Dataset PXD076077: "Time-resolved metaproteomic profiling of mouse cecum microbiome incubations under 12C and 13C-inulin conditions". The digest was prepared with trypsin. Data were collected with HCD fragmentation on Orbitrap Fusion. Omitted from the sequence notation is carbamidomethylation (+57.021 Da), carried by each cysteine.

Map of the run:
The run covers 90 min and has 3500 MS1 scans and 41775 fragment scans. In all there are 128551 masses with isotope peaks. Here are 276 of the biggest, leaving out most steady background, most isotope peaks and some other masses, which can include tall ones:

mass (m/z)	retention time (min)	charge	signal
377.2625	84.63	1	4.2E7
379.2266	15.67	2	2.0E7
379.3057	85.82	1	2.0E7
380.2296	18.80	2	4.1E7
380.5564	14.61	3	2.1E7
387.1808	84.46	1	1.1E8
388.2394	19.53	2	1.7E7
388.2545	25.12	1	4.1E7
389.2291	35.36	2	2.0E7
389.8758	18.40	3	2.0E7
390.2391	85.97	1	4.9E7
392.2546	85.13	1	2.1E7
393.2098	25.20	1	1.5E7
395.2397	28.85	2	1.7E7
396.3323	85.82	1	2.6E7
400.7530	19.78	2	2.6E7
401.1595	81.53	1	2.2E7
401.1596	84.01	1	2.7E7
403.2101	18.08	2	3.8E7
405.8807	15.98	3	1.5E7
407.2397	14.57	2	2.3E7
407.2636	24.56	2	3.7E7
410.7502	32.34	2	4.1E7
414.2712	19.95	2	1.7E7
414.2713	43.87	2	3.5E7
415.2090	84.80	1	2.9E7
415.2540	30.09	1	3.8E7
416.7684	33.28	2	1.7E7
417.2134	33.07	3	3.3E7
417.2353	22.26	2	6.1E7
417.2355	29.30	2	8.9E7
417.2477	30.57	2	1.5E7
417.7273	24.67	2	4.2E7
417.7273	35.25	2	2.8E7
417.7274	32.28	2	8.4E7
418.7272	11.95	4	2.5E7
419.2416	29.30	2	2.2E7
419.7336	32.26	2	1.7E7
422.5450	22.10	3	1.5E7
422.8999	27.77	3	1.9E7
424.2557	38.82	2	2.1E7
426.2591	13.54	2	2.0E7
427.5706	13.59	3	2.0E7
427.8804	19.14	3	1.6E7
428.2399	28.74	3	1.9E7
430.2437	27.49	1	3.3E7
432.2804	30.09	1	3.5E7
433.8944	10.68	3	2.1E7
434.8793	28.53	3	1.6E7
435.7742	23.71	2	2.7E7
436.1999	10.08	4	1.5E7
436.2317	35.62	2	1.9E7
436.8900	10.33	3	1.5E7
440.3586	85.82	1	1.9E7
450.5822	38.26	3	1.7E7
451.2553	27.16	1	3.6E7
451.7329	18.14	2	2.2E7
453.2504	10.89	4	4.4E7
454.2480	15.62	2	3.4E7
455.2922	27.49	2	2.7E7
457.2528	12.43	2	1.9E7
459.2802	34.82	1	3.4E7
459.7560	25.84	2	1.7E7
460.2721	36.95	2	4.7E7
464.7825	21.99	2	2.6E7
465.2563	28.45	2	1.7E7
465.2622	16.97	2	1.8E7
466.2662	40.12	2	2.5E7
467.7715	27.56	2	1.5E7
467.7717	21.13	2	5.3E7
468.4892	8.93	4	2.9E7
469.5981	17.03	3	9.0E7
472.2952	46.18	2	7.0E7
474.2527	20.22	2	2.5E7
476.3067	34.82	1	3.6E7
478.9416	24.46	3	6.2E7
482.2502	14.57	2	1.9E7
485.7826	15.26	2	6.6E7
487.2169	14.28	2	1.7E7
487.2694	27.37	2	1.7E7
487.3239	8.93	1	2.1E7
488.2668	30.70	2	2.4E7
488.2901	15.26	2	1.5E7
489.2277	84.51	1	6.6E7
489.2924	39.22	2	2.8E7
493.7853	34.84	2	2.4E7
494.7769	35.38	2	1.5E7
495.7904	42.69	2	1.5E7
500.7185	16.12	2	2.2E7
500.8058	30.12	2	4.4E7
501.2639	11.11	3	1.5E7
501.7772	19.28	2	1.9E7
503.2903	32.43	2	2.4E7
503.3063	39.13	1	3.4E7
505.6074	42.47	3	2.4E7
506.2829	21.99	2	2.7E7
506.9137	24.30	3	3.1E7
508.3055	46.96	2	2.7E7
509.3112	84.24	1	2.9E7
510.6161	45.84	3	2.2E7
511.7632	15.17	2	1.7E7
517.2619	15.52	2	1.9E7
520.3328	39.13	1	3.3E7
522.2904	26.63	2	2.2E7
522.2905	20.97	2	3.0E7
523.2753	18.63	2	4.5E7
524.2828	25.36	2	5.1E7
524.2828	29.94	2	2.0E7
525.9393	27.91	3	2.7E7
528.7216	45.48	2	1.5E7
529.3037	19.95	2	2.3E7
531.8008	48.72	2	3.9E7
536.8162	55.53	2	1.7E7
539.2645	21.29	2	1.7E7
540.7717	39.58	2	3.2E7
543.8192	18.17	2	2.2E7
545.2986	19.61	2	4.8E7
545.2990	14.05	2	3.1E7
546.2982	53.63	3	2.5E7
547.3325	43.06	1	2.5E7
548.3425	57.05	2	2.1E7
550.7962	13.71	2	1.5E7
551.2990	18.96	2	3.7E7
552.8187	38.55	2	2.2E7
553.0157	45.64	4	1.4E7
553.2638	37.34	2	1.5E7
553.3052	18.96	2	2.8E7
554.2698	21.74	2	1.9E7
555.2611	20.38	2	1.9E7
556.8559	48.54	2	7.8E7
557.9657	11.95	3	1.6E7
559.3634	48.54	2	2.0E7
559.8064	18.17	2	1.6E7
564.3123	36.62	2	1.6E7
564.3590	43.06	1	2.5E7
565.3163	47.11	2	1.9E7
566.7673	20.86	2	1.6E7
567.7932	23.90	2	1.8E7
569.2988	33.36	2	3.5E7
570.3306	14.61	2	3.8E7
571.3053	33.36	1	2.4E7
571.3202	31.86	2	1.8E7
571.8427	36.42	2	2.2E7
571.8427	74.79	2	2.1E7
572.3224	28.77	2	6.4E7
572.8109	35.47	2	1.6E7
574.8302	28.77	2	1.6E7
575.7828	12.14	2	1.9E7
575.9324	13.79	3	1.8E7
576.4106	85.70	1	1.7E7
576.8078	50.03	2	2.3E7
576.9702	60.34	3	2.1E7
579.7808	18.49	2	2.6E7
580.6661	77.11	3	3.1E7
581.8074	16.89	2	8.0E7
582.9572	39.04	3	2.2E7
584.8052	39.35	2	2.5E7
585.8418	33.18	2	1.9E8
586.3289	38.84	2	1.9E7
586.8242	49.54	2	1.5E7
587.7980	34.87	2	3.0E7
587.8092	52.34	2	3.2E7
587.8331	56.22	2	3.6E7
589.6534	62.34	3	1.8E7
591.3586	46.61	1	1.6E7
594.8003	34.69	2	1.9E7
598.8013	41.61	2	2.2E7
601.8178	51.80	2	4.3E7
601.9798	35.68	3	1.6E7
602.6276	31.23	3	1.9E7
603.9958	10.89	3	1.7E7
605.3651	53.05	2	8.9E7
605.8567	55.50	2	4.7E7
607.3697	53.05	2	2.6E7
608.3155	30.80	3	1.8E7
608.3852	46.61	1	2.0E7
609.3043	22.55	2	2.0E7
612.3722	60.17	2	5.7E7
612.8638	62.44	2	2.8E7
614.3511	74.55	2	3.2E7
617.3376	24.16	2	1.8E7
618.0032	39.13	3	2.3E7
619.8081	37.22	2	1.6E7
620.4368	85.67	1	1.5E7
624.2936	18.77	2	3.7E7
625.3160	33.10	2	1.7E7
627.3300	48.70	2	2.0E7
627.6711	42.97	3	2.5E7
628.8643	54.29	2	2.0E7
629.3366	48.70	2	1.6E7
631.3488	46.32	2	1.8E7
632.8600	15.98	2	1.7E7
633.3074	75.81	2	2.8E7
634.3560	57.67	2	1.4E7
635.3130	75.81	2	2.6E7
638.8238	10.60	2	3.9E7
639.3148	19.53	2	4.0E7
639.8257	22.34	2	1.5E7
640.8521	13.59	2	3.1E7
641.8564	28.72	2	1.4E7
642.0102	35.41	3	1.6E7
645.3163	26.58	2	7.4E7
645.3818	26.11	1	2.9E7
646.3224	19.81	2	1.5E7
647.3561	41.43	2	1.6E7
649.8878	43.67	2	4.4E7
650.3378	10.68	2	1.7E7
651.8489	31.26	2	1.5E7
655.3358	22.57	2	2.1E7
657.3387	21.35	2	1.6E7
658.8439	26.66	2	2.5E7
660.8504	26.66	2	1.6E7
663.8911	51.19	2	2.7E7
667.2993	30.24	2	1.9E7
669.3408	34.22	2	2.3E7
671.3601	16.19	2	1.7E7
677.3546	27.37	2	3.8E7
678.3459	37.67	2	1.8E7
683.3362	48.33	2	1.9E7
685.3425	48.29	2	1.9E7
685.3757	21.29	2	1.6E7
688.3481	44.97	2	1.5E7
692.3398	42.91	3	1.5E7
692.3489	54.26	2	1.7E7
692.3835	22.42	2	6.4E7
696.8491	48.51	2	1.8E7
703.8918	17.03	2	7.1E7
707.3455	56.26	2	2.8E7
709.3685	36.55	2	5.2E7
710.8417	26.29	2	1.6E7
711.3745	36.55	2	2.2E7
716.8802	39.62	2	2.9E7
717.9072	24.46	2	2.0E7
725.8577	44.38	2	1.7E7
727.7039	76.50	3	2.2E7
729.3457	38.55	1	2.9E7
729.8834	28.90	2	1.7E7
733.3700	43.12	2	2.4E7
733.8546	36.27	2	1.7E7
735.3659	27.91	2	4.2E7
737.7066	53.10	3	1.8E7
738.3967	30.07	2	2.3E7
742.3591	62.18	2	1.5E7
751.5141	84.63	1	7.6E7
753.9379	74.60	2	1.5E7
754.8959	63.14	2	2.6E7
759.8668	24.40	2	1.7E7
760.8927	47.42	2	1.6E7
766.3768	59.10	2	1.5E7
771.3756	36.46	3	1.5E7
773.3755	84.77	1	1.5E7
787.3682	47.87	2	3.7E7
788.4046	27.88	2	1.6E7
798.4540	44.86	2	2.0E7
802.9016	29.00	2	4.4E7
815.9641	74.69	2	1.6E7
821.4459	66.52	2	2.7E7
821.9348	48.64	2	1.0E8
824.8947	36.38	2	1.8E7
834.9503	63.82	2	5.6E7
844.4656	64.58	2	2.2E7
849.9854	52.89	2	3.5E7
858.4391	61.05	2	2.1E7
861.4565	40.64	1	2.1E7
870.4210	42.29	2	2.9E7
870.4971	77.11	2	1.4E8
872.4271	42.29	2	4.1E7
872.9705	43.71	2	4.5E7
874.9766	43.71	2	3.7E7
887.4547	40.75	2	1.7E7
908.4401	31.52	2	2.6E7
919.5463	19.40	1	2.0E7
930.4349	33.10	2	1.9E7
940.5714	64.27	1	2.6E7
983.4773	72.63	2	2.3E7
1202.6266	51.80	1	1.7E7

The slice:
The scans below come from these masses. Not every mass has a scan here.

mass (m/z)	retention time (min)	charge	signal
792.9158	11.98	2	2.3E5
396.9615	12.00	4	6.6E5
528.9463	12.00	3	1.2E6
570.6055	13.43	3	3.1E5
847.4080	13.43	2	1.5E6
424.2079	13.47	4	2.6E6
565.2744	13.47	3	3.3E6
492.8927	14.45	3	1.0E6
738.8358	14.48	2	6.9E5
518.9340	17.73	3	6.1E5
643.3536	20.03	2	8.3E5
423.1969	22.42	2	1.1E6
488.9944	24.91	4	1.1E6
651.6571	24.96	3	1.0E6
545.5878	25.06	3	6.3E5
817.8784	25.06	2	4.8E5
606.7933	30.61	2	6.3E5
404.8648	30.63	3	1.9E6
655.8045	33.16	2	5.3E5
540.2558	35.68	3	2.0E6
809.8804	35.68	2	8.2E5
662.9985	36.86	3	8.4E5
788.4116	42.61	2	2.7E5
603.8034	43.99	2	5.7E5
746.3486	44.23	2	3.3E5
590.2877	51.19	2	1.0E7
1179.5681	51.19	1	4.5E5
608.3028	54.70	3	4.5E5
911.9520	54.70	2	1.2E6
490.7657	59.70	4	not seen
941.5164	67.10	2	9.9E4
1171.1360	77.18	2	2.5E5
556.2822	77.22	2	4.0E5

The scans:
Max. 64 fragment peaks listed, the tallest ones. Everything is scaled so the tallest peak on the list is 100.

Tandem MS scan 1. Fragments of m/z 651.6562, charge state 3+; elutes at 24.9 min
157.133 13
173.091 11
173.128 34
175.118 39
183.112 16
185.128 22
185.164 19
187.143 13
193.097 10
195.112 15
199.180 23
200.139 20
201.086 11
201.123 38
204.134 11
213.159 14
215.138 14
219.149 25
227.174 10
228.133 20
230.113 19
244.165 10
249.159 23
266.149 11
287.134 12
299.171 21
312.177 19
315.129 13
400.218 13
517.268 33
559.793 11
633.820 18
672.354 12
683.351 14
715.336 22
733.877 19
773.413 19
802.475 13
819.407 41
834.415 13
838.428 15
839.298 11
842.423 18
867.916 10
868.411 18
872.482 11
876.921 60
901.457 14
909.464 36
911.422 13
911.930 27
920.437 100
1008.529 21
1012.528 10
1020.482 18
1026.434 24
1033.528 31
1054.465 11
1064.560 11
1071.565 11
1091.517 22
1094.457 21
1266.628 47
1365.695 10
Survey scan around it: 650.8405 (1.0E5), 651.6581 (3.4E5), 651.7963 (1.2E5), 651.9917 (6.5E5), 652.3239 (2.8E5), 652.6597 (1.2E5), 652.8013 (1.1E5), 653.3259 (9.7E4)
Top hit: ISDGNTVSDFDKEEIKR (confident)
Fragment matches: a2 at 173.128 | y1 at 175.118 | b2-H2O at 183.112 | y3-NH3++ at 200.139 | b2 at 201.123 | y10++ at 633.820 | y11++ at 683.351 | y12++ at 733.877 | y6 at 802.475 | y14++ at 819.407 | y15-H2O++ at 867.916 | y15-NH3++ at 868.411 | y15++ at 876.921 | y16-NH3++ at 911.930 | y16++ at 920.437 | y8 at 1064.560 | y10 at 1266.628 | y11 at 1365.695

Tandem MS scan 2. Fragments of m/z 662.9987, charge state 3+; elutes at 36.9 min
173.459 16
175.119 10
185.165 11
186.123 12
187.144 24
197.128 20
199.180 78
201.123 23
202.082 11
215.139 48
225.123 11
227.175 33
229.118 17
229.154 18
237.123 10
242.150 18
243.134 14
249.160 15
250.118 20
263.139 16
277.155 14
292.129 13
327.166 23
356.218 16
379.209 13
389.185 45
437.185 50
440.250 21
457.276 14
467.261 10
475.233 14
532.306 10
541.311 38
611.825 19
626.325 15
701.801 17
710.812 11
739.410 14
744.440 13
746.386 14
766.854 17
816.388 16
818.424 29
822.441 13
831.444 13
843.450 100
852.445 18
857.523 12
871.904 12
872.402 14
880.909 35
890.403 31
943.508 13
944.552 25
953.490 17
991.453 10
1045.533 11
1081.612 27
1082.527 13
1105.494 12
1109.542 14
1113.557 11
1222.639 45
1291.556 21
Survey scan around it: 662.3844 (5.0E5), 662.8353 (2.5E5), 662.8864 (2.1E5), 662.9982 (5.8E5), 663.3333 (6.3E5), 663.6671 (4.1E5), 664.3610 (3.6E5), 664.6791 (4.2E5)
Top hit: LIEVIQGENTPDEMRDK (probable)
Fragment matches: a2 at 199.180 | b2 at 227.175 | b3 at 356.218 | y12-NH3++ at 701.801 | y13++ at 766.854 | y14++ at 816.388 | y15-H2O++ at 871.904 | y15-H2O++ 13C at 872.402 | y15++ at 880.909 | y7 at 890.403 | y8 at 991.453 | y9 at 1105.494 | y11 at 1291.556

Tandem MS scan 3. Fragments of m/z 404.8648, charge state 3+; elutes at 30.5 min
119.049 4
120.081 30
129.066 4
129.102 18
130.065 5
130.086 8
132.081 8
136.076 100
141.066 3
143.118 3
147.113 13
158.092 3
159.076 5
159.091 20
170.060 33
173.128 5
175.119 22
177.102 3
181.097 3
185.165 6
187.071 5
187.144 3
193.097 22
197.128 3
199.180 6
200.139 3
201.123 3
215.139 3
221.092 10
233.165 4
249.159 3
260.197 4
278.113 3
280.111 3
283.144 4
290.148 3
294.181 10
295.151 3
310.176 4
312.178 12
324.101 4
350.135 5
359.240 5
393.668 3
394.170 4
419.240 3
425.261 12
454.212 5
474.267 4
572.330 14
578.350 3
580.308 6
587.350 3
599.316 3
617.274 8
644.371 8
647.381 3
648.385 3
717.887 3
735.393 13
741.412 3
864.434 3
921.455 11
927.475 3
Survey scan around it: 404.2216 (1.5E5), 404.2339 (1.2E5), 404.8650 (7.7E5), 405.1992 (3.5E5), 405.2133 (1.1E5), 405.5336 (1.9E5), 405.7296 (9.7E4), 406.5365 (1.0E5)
Top hit: AGYGEYFIHR (confident)
Fragment matches: immonium F at 120.081 | b2 at 129.066 | immonium Y at 136.076 | y1-NH3 at 158.092 | internal-GE-CO at 159.076 | y1 at 175.119 | internal-GE at 187.071 | internal-GY-CO at 193.097 | internal-GY at 221.092 | internal-GYG at 278.113 | y2-NH3 at 295.151 | y2 at 312.178 | internal-YGE at 350.135 | y3 at 425.261 | y4 at 572.330 | y5 at 735.393 | y6 at 864.434 | y7 at 921.455

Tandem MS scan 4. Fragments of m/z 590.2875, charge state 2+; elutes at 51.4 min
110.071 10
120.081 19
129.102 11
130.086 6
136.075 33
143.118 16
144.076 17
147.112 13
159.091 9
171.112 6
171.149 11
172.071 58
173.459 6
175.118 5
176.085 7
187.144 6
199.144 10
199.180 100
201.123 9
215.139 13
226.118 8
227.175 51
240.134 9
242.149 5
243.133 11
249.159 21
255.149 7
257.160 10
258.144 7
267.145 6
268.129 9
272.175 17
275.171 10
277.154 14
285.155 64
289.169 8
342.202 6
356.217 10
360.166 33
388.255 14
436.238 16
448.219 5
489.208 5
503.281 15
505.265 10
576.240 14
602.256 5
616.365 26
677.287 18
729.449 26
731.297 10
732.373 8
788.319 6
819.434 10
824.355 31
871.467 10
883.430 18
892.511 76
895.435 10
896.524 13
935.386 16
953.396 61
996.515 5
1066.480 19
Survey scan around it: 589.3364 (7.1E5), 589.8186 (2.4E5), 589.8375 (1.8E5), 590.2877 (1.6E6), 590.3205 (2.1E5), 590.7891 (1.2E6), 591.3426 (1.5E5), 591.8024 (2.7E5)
Top hit: ILEFTSEHGF (confident)
Fragment matches: immonium H at 110.071 | immonium F at 120.081 | a2 at 199.180 | b2 at 227.175 | b3 at 356.217 | y3 at 360.166 | y4 at 489.208 | b4 at 503.281 | y5 at 576.240 | y6 at 677.287 | y7 at 824.355 | y8-H2O at 935.386 | y8 at 953.396 | y9 at 1066.480

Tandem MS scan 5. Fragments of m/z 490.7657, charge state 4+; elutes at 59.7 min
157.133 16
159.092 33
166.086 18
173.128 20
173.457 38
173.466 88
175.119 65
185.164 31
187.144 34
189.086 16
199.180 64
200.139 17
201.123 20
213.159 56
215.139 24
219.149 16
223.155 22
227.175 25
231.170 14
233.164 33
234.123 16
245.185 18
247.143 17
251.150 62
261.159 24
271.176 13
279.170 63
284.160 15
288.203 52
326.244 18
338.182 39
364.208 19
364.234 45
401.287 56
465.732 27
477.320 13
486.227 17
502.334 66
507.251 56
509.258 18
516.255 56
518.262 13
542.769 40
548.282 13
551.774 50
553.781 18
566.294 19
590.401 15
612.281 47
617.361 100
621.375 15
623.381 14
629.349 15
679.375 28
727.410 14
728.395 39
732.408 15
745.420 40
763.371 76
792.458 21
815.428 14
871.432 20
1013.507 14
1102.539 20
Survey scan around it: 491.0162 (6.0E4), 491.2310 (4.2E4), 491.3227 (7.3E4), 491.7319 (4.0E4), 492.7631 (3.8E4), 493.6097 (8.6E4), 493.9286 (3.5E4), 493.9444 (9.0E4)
Top hit: LHLGHAWDTAIQDTLIR (confident)
Fragment matches: immonium W at 159.092 | y1 at 175.119 | internal-TL-CO at 187.144 | internal-LI-CO at 199.180 | internal-TL at 215.139 | a2 at 223.155 | internal-LI at 227.175 | b2 at 251.150 | y2-NH3 at 271.176 | y2 at 288.203 | y6-H2O++ at 364.208 | b3 at 364.234 | y3 at 401.287 | b8++ at 465.732 | y4 at 502.334 | b9-H2O++ at 507.251 | b9++ at 516.255 | b10-H2O++ at 542.769 | b10++ at 551.774 | y5 at 617.361 | b6 at 629.349 | y6-H2O at 727.410 | y6-NH3 at 728.395 | y6 at 745.420 | b7 at 815.428 | b10 at 1102.539

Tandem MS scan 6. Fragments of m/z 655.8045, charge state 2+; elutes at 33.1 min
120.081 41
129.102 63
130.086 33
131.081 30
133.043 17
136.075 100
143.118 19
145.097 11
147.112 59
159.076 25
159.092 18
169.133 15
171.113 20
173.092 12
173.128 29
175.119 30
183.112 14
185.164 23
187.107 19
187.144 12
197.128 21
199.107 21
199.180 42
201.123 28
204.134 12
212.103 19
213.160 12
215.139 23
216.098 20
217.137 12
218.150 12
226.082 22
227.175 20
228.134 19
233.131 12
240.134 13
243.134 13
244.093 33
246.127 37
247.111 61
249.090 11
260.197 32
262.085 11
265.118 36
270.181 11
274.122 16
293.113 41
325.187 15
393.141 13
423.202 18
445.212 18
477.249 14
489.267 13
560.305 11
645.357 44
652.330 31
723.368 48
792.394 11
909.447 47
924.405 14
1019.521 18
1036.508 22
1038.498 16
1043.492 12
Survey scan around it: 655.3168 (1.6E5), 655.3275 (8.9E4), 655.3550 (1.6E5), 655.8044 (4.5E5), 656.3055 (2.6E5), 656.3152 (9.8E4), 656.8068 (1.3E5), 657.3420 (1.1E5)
Top hit: SANEWAYNDIK (confident)
Fragment matches: y1-H2O at 129.102 | y1-NH3 at 130.086 | a2 at 131.081 | immonium Y at 136.075 | y1 at 147.112 | b2 at 159.076 | immonium W at 159.092 | y2 at 260.197 | internal-YND at 393.141 | y4 at 489.267 | y5 at 652.330 | y6 at 723.368 | y7 at 909.447 | y8 at 1038.498

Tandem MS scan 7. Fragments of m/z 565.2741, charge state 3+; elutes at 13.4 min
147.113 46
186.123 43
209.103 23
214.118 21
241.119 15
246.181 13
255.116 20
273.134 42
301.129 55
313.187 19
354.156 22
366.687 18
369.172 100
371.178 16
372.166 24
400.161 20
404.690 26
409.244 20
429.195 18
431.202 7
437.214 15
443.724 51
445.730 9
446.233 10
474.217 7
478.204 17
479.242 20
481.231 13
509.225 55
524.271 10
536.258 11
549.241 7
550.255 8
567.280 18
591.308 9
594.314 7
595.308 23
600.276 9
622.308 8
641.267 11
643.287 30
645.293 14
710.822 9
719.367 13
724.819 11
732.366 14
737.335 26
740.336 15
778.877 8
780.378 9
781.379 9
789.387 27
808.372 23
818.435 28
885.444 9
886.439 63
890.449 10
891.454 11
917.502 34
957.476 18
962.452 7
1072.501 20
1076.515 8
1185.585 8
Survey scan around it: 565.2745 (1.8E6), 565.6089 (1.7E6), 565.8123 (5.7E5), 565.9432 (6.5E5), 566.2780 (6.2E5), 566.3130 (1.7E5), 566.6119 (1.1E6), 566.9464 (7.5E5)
Top hit: HYAHIDAPGHADYVK (confident)
Fragment matches: y1 at 147.113 | internal-AH at 209.103 | y2 at 246.181 | b4++ at 255.116 | a2 at 273.134 | b2 at 301.129 | b3-H2O at 354.156 | y6++ at 366.687 | b6++ at 369.172 | b3 at 372.166 | b7++ at 404.690 | y3 at 409.244 | internal-AHID at 437.214 | y8++ at 443.724 | internal-PGHAD at 478.204 | y9++ at 479.242 | a4 at 481.231 | b4 at 509.225 | y4 at 524.271 | b10++ at 550.255 | a5 at 594.314 | y5 at 595.308 | b5 at 622.308 | internal-PGHADY at 641.267 | b12++ at 643.287 | b13++ at 724.819 | y6 at 732.366 | b6 at 737.335 | y14++ at 778.877 | a7 at 780.378 | a7 13C at 781.379 | y7 at 789.387 | b7 at 808.372 | y8 at 886.439 | y9 at 957.476 | b9 at 962.452 | y10 at 1072.501 | y11 at 1185.585

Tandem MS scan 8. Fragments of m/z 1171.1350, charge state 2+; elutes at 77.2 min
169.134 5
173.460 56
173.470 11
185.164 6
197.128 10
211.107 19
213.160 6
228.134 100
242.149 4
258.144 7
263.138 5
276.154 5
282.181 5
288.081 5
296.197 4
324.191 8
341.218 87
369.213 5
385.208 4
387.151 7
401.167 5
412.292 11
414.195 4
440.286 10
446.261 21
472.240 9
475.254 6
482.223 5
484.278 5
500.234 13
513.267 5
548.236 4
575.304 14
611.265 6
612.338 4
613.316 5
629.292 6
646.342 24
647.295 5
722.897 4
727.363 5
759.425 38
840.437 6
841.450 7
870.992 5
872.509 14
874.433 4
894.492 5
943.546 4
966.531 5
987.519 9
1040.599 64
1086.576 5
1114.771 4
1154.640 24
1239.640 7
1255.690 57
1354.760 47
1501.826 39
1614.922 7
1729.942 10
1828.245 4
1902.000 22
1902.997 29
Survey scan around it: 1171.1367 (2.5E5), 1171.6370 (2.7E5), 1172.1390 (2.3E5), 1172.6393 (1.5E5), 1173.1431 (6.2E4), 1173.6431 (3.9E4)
Top hit: VQIVGDDLFVTNTSYLEKGIK via the M+2 peak (possible)
Fragment matches: b2-NH3 at 211.107 | b2 at 228.134 | internal-GDD at 288.081 | b3-NH3 at 324.191 | b3 at 341.218 | internal-IVGD at 385.208 | internal-VGDD at 387.151 | internal-GDDL at 401.167 | a4 at 412.292 | b4 at 440.286 | internal-DLFV at 475.254 | b6 at 612.338 | b7 at 727.363 | b8 at 840.437 | b9 at 987.519 | b10 at 1086.576

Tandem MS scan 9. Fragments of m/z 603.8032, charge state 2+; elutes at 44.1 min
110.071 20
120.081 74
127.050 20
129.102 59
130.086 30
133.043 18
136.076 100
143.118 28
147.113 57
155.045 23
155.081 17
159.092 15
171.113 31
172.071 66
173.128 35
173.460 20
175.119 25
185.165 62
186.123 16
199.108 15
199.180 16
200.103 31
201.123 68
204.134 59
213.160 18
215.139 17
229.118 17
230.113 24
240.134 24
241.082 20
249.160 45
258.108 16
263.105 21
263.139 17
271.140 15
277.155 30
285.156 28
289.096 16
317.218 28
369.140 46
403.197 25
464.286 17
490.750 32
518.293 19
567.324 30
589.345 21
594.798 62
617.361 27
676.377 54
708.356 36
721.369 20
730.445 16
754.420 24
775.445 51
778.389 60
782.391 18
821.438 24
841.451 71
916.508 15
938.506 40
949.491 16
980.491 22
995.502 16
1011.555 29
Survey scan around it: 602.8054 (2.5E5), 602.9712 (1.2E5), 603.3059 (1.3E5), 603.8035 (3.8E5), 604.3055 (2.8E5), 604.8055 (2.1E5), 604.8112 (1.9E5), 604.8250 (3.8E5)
Top hit: QEQLDEFLGK (confident)
Fragment matches: immonium F at 120.081 | y1-H2O at 129.102 | y1-NH3 at 130.086 | y1 at 147.113 | y2-H2O at 186.123 | y2 at 204.134 | a2 at 230.113 | b2-NH3 at 241.082 | b2 at 258.108 | y3 at 317.218 | b3-NH3 at 369.140 | y4 at 464.286 | precursor-H2O++ at 594.798 | y6 at 708.356 | y7 at 821.438 | y8 at 949.491

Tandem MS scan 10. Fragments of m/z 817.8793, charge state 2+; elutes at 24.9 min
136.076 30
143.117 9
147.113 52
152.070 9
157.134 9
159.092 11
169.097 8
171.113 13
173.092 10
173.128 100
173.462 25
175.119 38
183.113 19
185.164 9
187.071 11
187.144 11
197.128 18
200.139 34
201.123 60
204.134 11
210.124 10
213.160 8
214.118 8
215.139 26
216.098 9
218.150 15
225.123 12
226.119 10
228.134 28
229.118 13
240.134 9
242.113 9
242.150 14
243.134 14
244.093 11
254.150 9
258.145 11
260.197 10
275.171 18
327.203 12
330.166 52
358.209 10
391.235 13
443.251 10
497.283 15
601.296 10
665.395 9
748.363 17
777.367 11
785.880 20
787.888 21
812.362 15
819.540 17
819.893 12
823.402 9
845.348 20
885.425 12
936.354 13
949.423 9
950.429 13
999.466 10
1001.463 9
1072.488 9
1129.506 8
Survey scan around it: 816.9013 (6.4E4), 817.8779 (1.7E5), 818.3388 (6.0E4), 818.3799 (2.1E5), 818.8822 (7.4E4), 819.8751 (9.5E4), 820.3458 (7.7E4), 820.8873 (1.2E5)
Top hit: SIELENHFENM(ox)GAK (confident)
Fragment matches: y1 at 147.113 | a2 at 173.128 | b2-H2O at 183.113 | y2-H2O at 200.139 | b2 at 201.123 | y2 at 218.150 | y3-NH3 at 258.145 | y3 at 275.171 | b3 at 330.166 | y4-CH4SO at 358.209 | b4 at 443.251 | y6-CH4SO at 601.296 | y7-CH4SO at 748.363 | precursor-CH4SO++ at 785.880 | y7 at 812.362 | b7 at 823.402 | y8-CH4SO at 885.425 | y8 at 949.423 | y9-CH4SO at 999.466

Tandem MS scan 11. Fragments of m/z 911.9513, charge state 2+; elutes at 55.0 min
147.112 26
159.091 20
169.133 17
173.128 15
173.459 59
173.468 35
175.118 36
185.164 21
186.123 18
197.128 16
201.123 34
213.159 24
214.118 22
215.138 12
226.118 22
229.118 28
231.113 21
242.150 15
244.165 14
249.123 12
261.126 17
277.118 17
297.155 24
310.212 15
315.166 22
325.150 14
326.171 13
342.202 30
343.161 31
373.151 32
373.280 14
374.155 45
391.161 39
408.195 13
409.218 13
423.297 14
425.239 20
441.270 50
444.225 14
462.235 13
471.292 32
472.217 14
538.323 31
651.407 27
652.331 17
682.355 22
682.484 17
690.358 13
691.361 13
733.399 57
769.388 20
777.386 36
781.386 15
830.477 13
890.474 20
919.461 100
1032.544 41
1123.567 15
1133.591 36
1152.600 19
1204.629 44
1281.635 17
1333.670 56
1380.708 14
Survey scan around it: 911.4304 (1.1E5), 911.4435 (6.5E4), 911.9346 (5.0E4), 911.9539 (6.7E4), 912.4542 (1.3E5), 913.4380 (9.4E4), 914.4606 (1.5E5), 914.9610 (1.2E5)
Top hit: EFNVEATIGEPQVAYR (confident)
Fragment matches: y1 at 175.118 | a2 at 249.123 | b2 at 277.118 | internal-NVE-H2O at 325.150 | internal-NVE at 343.161 | b3-H2O at 373.151 | b3 at 391.161 | y3 at 409.218 | internal-QVAY at 462.235 | b4-H2O at 472.217 | y6 at 733.399 | y8 at 919.461 | y9 at 1032.544 | y10 at 1133.591 | y11 at 1204.629 | y12 at 1333.670

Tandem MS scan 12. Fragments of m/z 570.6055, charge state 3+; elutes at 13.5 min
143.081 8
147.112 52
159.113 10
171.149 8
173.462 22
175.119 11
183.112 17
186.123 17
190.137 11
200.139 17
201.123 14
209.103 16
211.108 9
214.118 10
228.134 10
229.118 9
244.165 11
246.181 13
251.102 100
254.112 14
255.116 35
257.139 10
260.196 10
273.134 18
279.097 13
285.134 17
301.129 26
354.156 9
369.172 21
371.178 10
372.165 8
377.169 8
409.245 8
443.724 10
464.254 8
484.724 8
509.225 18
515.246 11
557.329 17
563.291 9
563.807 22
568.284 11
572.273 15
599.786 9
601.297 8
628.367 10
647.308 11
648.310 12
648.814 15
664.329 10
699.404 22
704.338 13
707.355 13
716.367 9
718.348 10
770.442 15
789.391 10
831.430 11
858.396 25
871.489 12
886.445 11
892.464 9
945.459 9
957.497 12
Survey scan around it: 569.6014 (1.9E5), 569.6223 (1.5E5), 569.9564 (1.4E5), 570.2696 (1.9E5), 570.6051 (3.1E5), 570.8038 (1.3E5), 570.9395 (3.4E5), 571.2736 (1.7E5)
Top hit: no reliable match

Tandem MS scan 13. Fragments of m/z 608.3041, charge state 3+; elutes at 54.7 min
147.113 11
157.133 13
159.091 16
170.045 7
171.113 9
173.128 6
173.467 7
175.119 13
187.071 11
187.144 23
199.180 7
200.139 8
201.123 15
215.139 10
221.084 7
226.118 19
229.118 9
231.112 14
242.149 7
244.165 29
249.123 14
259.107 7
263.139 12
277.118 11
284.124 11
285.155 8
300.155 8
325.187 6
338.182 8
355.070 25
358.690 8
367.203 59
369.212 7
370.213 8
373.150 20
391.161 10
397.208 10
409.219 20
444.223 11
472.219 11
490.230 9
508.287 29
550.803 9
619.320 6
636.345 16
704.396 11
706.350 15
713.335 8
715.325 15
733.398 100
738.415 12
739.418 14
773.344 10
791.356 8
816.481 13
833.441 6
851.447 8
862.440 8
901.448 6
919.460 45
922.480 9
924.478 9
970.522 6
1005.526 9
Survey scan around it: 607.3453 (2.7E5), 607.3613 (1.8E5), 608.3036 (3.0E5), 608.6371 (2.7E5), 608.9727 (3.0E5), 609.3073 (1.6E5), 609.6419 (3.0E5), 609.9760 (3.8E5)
Same neutral mass as scan 11, in a different charge state and at about the same time. The peaks in common include scan 11's b2, b3, y1, y3, y6 and y8.
Top hit: EFNVEATIGEPQVAYR (confident)
Fragment matches: internal-IG at 171.113 | y1 at 175.119 | internal-GE at 187.071 | internal-TI-CO at 187.144 | internal-VE-CO at 201.123 | internal-TI at 215.139 | internal-PQ at 226.118 | internal-VE at 229.118 | a2 at 249.123 | b2-H2O at 259.107 | b2 at 277.118 | internal-GEP at 284.124 | internal-VEA at 300.155 | internal-PQV at 325.187 | y2 at 338.182 | y6-NH3++ at 358.690 | y6++ at 367.203 | b3-H2O at 373.150 | b3 at 391.161 | internal-IGEP at 397.208 | y3 at 409.219 | b4-H2O at 472.219 | b4 at 490.230 | y4 at 508.287 | y5-NH3 at 619.320 | y5 at 636.345 | y6 at 733.398 | b7-H2O at 773.344 | b7 at 791.356 | y7 at 862.440 | y8-H2O at 901.448 | y8 at 919.460

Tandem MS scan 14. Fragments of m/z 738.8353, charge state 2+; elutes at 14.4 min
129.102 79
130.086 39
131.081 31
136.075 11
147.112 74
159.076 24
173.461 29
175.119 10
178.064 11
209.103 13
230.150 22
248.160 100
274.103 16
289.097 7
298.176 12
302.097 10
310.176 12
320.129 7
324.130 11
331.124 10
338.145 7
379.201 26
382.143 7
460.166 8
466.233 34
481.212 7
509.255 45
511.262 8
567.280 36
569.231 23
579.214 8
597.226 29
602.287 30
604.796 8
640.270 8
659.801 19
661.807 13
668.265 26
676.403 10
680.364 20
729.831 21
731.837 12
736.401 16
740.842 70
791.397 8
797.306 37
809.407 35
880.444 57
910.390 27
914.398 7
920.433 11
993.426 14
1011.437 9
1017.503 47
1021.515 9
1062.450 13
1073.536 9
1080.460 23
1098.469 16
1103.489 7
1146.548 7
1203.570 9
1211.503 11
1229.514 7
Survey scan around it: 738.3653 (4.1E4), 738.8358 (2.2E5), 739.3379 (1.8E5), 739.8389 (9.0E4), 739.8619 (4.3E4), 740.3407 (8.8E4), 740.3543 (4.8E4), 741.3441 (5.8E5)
Top hit: SADGEHAELTSMTK (confident)
Fragment matches: y1-H2O at 129.102 | y1-NH3 at 130.086 | a2 at 131.081 | y1 at 147.112 | b2 at 159.076 | internal-HA at 209.103 | y2-H2O at 230.150 | y2 at 248.160 | b3 at 274.103 | internal-DGE at 302.097 | internal-TSM at 320.129 | internal-GEH at 324.130 | b4 at 331.124 | internal-EHA at 338.145 | y3 at 379.201 | b5 at 460.166 | y4 at 466.233 | y9++ at 509.255 | y5 at 567.280 | a6 at 569.231 | b6-H2O at 579.214 | b6 at 597.226 | y11++ at 602.287 | a7 at 640.270 | y12++ at 659.801 | b7 at 668.265 | y6 at 680.364 | precursor-H2O++ at 729.831 | y7-H2O at 791.397 | b8 at 797.306 | y7 at 809.407 | y8 at 880.444 | b9 at 910.390 | b10-H2O at 993.426 | b10 at 1011.437 | y9 at 1017.503 | b11-H2O at 1080.460 | b11 at 1098.469 | y10 at 1146.548 | y11 at 1203.570 | b12-H2O at 1211.503 | b12 at 1229.514

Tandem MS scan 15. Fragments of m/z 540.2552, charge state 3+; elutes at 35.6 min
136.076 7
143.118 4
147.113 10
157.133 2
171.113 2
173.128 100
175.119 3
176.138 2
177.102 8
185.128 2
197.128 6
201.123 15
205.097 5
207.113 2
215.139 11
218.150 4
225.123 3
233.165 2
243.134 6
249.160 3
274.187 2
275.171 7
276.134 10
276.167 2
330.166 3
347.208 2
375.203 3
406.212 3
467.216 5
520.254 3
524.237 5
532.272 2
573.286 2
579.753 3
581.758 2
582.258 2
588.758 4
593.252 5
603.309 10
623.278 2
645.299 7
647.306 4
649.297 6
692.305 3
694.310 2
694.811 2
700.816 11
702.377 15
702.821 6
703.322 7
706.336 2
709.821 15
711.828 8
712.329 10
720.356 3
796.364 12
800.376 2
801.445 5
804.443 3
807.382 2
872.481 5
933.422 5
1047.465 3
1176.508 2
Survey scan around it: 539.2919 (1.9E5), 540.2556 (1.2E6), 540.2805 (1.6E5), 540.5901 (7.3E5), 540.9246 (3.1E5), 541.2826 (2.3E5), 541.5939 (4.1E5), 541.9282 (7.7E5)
Compared with scan 10, this peptide measures about 16.00 Da lighter. Recurring here: that scan's b2, b3, y1, y2 and y3. Moved by the same mass: that scan's y7 to 796.364, y8 to 933.422.
Top hit: SIELENHFENMGAK (confident)
Fragment matches: y1 at 147.113 | a2 at 173.128 | b2 at 201.123 | internal-IE-CO at 215.139 | y2 at 218.150 | internal-IE-H2O at 225.123 | internal-IE at 243.134 | y3 at 275.171 | b3 at 330.166 | y4 at 406.212 | y8++ at 467.216 | y5 at 520.254 | y9++ at 524.237 | y10-H2O++ at 579.753 | y10++ at 588.758 | y11++ at 645.299 | y6 at 649.297 | b12-H2O++ at 692.305 | y12-H2O++ at 700.816 | y12++ at 709.821 | y7 at 796.364 | y8 at 933.422 | y9 at 1047.465 | y10 at 1176.508

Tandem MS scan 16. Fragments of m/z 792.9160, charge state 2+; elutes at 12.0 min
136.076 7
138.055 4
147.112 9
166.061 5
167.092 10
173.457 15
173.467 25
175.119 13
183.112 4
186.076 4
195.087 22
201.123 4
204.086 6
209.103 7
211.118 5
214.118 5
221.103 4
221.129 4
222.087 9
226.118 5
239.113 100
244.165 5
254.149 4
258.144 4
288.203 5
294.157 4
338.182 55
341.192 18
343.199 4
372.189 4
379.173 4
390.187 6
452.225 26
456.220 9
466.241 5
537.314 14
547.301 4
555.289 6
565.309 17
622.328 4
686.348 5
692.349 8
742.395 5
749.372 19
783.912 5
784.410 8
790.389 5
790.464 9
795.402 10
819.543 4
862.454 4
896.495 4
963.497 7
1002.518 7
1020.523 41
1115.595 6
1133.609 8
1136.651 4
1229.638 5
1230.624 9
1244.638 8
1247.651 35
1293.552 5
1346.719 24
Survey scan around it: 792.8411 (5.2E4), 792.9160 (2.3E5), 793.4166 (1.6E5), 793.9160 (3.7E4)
Top hit: THVNIGTIGHVDHGK (confident)
Fragment matches: y1 at 147.112 | internal-GH-CO at 167.092 | internal-GH at 195.087 | a2 at 211.118 | internal-VN at 214.118 | b2-H2O at 221.103 | b2 at 239.113 | internal-GHV at 294.157 | b3 at 338.182 | y3 at 341.192 | b4 at 452.225 | y4 at 456.220 | a5 at 537.314 | b5-H2O at 547.301 | y5 at 555.289 | b5 at 565.309 | b6 at 622.328 | y6 at 692.349 | y14++ at 742.395 | y7 at 749.372 | precursor-H2O++ at 783.912 | precursor-NH3++ at 784.410 | y8 at 862.454 | y9 at 963.497 | y10-H2O at 1002.518 | y10 at 1020.523 | y11-H2O at 1115.595 | y11 at 1133.609 | y12-H2O at 1229.638 | y12-NH3 at 1230.624 | b12 at 1244.638 | y12 at 1247.651 | y13 at 1346.719

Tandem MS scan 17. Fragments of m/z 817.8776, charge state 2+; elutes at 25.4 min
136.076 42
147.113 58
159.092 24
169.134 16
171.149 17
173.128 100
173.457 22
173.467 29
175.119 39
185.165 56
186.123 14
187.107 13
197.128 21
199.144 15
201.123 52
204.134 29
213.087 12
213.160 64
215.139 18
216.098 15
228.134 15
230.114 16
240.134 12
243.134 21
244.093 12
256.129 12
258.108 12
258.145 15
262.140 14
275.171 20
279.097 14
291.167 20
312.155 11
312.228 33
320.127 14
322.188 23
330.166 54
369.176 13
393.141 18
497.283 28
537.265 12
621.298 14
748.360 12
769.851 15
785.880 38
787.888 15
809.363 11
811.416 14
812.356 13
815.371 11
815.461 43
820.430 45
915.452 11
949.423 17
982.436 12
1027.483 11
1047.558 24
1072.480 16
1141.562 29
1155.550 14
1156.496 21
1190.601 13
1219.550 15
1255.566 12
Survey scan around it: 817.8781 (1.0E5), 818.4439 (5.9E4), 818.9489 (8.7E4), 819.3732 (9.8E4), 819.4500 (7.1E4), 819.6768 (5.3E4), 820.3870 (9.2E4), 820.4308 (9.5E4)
Same precursor as scan 10. The peaks in common include scan 10's b2, b3, y1, y3, y7 and y8.
Top hit: SIELENHFENM(ox)GAK (probable)
Fragment matches: y1 at 147.113 | a2 at 173.128 | b2 at 201.123 | y3-NH3 at 258.145 | y3 at 275.171 | b3-H2O at 312.155 | b3 at 330.166 | y7-CH4SO at 748.360 | precursor-CH4SO++ at 785.880 | precursor-NH3++ at 809.363 | y7 at 812.356 | y8 at 949.423

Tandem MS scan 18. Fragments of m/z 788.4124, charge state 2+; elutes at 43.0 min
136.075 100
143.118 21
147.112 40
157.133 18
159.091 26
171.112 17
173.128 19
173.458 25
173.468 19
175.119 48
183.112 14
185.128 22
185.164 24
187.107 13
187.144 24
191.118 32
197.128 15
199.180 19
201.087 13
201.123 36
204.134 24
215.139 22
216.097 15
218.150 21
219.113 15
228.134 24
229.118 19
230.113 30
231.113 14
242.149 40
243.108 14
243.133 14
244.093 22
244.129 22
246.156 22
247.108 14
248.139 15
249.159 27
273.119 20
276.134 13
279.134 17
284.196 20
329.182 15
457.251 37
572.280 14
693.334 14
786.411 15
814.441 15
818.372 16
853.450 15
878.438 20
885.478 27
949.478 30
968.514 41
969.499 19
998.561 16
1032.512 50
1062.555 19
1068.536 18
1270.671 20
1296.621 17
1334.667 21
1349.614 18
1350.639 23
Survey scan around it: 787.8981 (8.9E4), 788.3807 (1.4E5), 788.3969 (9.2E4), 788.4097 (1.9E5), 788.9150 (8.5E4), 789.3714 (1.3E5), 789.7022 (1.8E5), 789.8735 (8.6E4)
Top hit: LQSGQIASVALM(ox)DAR (probable)
Fragment matches: y1 at 175.119 | b2 at 242.149 | y2 at 246.156 | b3 at 329.182 | y8-CH4SO at 814.441 | y8 at 878.438 | y9-CH4SO at 885.478 | y9 at 949.478 | y10-CH4SO at 998.561 | y10 at 1062.555 | y13-CH4SO at 1270.671 | y13 at 1334.667

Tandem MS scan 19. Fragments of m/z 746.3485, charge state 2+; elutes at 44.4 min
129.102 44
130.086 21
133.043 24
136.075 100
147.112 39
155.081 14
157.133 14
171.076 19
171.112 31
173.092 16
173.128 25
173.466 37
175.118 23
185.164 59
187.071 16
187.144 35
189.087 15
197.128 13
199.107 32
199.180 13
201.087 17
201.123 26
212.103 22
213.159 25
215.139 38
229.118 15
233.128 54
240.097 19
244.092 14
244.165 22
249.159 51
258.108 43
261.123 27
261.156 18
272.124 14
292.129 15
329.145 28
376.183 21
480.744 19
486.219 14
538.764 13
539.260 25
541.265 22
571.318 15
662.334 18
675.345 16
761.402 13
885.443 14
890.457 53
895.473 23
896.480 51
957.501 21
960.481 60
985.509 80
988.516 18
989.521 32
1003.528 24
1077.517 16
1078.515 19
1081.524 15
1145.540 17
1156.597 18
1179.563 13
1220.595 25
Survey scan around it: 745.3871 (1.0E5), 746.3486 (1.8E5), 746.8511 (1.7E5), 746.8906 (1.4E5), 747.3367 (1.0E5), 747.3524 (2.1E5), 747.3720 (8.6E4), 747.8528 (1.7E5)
Top hit: STSACPNVNDWLK (probable)
Fragment matches: y1-H2O at 129.102 | y1-NH3 at 130.086 | immonium C(cam) at 133.043 | y1 at 147.112 | b2-H2O at 171.076 | b2 at 189.087 | b3-H2O at 258.108 | b4-H2O at 329.145 | y5 at 675.345 | y8 at 985.509 | y9 at 1145.540

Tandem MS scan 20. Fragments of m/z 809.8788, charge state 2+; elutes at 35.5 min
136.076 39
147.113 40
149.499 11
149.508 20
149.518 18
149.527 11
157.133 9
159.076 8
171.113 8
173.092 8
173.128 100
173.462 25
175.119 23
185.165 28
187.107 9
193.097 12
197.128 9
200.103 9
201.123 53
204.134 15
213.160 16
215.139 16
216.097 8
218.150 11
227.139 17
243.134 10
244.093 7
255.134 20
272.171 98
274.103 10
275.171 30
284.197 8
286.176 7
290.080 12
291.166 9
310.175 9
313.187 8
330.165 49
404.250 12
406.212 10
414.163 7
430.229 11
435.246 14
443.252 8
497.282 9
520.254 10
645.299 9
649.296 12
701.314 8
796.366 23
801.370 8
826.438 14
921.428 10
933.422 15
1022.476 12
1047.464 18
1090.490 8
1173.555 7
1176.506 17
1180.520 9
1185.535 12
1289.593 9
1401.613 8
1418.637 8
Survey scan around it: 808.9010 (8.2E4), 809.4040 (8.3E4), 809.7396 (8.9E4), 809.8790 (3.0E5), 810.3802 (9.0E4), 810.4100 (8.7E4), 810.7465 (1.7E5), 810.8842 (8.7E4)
Same neutral mass as scan 15, at another charge and at about the same time. Recurring here: scan 15's y4, y5, y6, y7, y8, y9, y10 and y11++.
Top hit: SIELENHFENMGAK (confident)
Fragment matches: y1 at 147.113 | a2 at 173.128 | b2 at 201.123 | internal-IE-CO at 215.139 | internal-EN-CO at 216.097 | y2 at 218.150 | internal-IE at 243.134 | internal-EN at 244.093 | y3 at 275.171 | b3 at 330.165 | y4 at 406.212 | b4 at 443.252 | y5 at 520.254 | y11++ at 645.299 | y6 at 649.296 | b12++ at 701.314 | y7 at 796.366 | precursor-NH3++ at 801.370 | y8 at 933.422 | y9 at 1047.464 | y10 at 1176.506 | y11 at 1289.593 | b12 at 1401.613 | y12 at 1418.637

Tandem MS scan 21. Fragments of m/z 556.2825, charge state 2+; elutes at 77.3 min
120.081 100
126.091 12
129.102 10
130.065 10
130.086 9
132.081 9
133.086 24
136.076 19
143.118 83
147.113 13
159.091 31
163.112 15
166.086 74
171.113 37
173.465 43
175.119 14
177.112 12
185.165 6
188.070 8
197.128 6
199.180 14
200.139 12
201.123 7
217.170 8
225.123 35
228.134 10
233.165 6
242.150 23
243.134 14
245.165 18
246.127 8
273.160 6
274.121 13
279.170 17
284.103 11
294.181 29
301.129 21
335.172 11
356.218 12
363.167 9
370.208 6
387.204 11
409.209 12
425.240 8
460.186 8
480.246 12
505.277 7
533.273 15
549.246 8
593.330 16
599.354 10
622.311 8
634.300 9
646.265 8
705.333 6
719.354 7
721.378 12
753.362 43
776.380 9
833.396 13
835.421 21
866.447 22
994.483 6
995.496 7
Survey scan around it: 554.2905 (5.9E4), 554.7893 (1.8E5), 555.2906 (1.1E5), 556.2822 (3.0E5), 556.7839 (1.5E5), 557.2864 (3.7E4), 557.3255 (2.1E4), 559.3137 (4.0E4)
Top hit: AVAAGYWNLF (confident)
Fragment matches: immonium F at 120.081 | immonium Y at 136.076 | a2 at 143.118 | immonium W at 159.091 | y1 at 166.086 | b2 at 171.113 | b3 at 242.150 | y2 at 279.170 | internal-AAGY at 363.167 | b5 at 370.208 | a6 at 505.277 | b6 at 533.273 | b7 at 719.354 | b8 at 833.396

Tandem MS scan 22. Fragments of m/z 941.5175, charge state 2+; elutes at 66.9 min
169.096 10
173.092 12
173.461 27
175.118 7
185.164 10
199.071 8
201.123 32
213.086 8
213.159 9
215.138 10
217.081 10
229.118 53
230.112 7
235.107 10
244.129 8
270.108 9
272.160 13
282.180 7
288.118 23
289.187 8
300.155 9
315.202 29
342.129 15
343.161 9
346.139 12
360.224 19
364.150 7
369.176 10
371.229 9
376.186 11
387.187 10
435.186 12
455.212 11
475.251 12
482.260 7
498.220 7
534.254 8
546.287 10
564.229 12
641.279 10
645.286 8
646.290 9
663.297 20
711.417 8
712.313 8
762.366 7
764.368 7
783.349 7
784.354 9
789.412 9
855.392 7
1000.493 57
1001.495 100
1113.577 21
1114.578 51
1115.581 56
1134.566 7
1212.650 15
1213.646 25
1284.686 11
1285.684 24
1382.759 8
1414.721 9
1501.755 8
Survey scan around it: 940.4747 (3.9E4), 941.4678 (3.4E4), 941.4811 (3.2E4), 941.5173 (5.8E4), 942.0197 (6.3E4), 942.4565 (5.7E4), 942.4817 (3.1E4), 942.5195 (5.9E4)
Top hit: TAVVEGLAQQIVDGSVPAK (probable)
Fragment matches: b2 at 173.092 | y2-NH3 at 201.123 | b3 at 272.160 | y3 at 315.202 | b4 at 371.229 | b5-H2O at 482.260 | y12 at 1212.650 | y14 at 1382.759

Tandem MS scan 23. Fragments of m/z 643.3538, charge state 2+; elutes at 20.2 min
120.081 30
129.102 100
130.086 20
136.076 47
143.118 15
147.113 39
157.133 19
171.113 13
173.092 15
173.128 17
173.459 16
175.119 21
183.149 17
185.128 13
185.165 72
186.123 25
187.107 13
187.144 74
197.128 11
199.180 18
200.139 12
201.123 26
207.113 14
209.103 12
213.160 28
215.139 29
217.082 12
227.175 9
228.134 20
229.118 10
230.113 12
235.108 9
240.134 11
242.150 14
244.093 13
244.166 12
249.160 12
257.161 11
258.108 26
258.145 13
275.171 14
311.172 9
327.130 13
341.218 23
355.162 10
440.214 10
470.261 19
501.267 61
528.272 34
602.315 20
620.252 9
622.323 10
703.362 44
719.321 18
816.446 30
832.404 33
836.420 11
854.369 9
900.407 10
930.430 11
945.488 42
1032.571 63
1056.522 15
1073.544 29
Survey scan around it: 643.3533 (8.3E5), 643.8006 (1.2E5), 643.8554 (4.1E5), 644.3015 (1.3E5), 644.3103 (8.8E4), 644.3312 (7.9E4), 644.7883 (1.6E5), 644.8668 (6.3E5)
Top hit: LVQEITTPEQK (confident)
Fragment matches: y1-H2O at 129.102 | y1-NH3 at 130.086 | y1 at 147.113 | a2 at 185.165 | b2 at 213.160 | y2-H2O at 257.161 | y2-NH3 at 258.145 | y2 at 275.171 | b3 at 341.218 | internal-PEQ at 355.162 | b4 at 470.261 | y4 at 501.267 | y9-H2O++ at 528.272 | y5 at 602.315 | y6 at 703.362 | y7 at 816.446 | y8 at 945.488 | y9-NH3 at 1056.522 | y9 at 1073.544

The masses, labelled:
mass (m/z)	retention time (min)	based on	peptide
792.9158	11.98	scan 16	THVNIGTIGHVDHGK
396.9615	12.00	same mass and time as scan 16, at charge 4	THVNIGTIGHVDHGK
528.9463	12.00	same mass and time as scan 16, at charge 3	THVNIGTIGHVDHGK
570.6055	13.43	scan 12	unassigned
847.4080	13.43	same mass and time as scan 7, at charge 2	HYAHIDAPGHADYVK
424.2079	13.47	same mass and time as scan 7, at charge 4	HYAHIDAPGHADYVK
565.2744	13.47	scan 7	HYAHIDAPGHADYVK
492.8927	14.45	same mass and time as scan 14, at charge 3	SADGEHAELTSMTK
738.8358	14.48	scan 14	SADGEHAELTSMTK
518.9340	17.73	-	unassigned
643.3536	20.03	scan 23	LVQEITTPEQK
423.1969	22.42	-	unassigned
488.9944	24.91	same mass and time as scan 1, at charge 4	ISDGNTVSDFDKEEIKR
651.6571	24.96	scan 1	ISDGNTVSDFDKEEIKR
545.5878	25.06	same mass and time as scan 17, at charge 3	SIELENHFENM(ox)GAK
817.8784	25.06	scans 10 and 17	SIELENHFENM(ox)GAK
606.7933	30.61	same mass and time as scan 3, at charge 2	AGYGEYFIHR
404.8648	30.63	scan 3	AGYGEYFIHR
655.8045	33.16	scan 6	SANEWAYNDIK
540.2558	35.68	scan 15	SIELENHFENMGAK
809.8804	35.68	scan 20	SIELENHFENMGAK
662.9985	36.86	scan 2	LIEVIQGENTPDEMRDK
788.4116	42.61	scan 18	LQSGQIASVALM(ox)DAR
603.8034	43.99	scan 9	QEQLDEFLGK
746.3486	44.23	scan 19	STSACPNVNDWLK
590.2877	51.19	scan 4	ILEFTSEHGF
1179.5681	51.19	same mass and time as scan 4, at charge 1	ILEFTSEHGF
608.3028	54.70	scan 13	EFNVEATIGEPQVAYR
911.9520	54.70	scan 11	EFNVEATIGEPQVAYR
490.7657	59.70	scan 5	LHLGHAWDTAIQDTLIR
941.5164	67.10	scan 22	TAVVEGLAQQIVDGSVPAK
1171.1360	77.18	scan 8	VQIVGDDLFVTNTSYLEKGIK via the M+2 peak (uncertain)
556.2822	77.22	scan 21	AVAAGYWNLF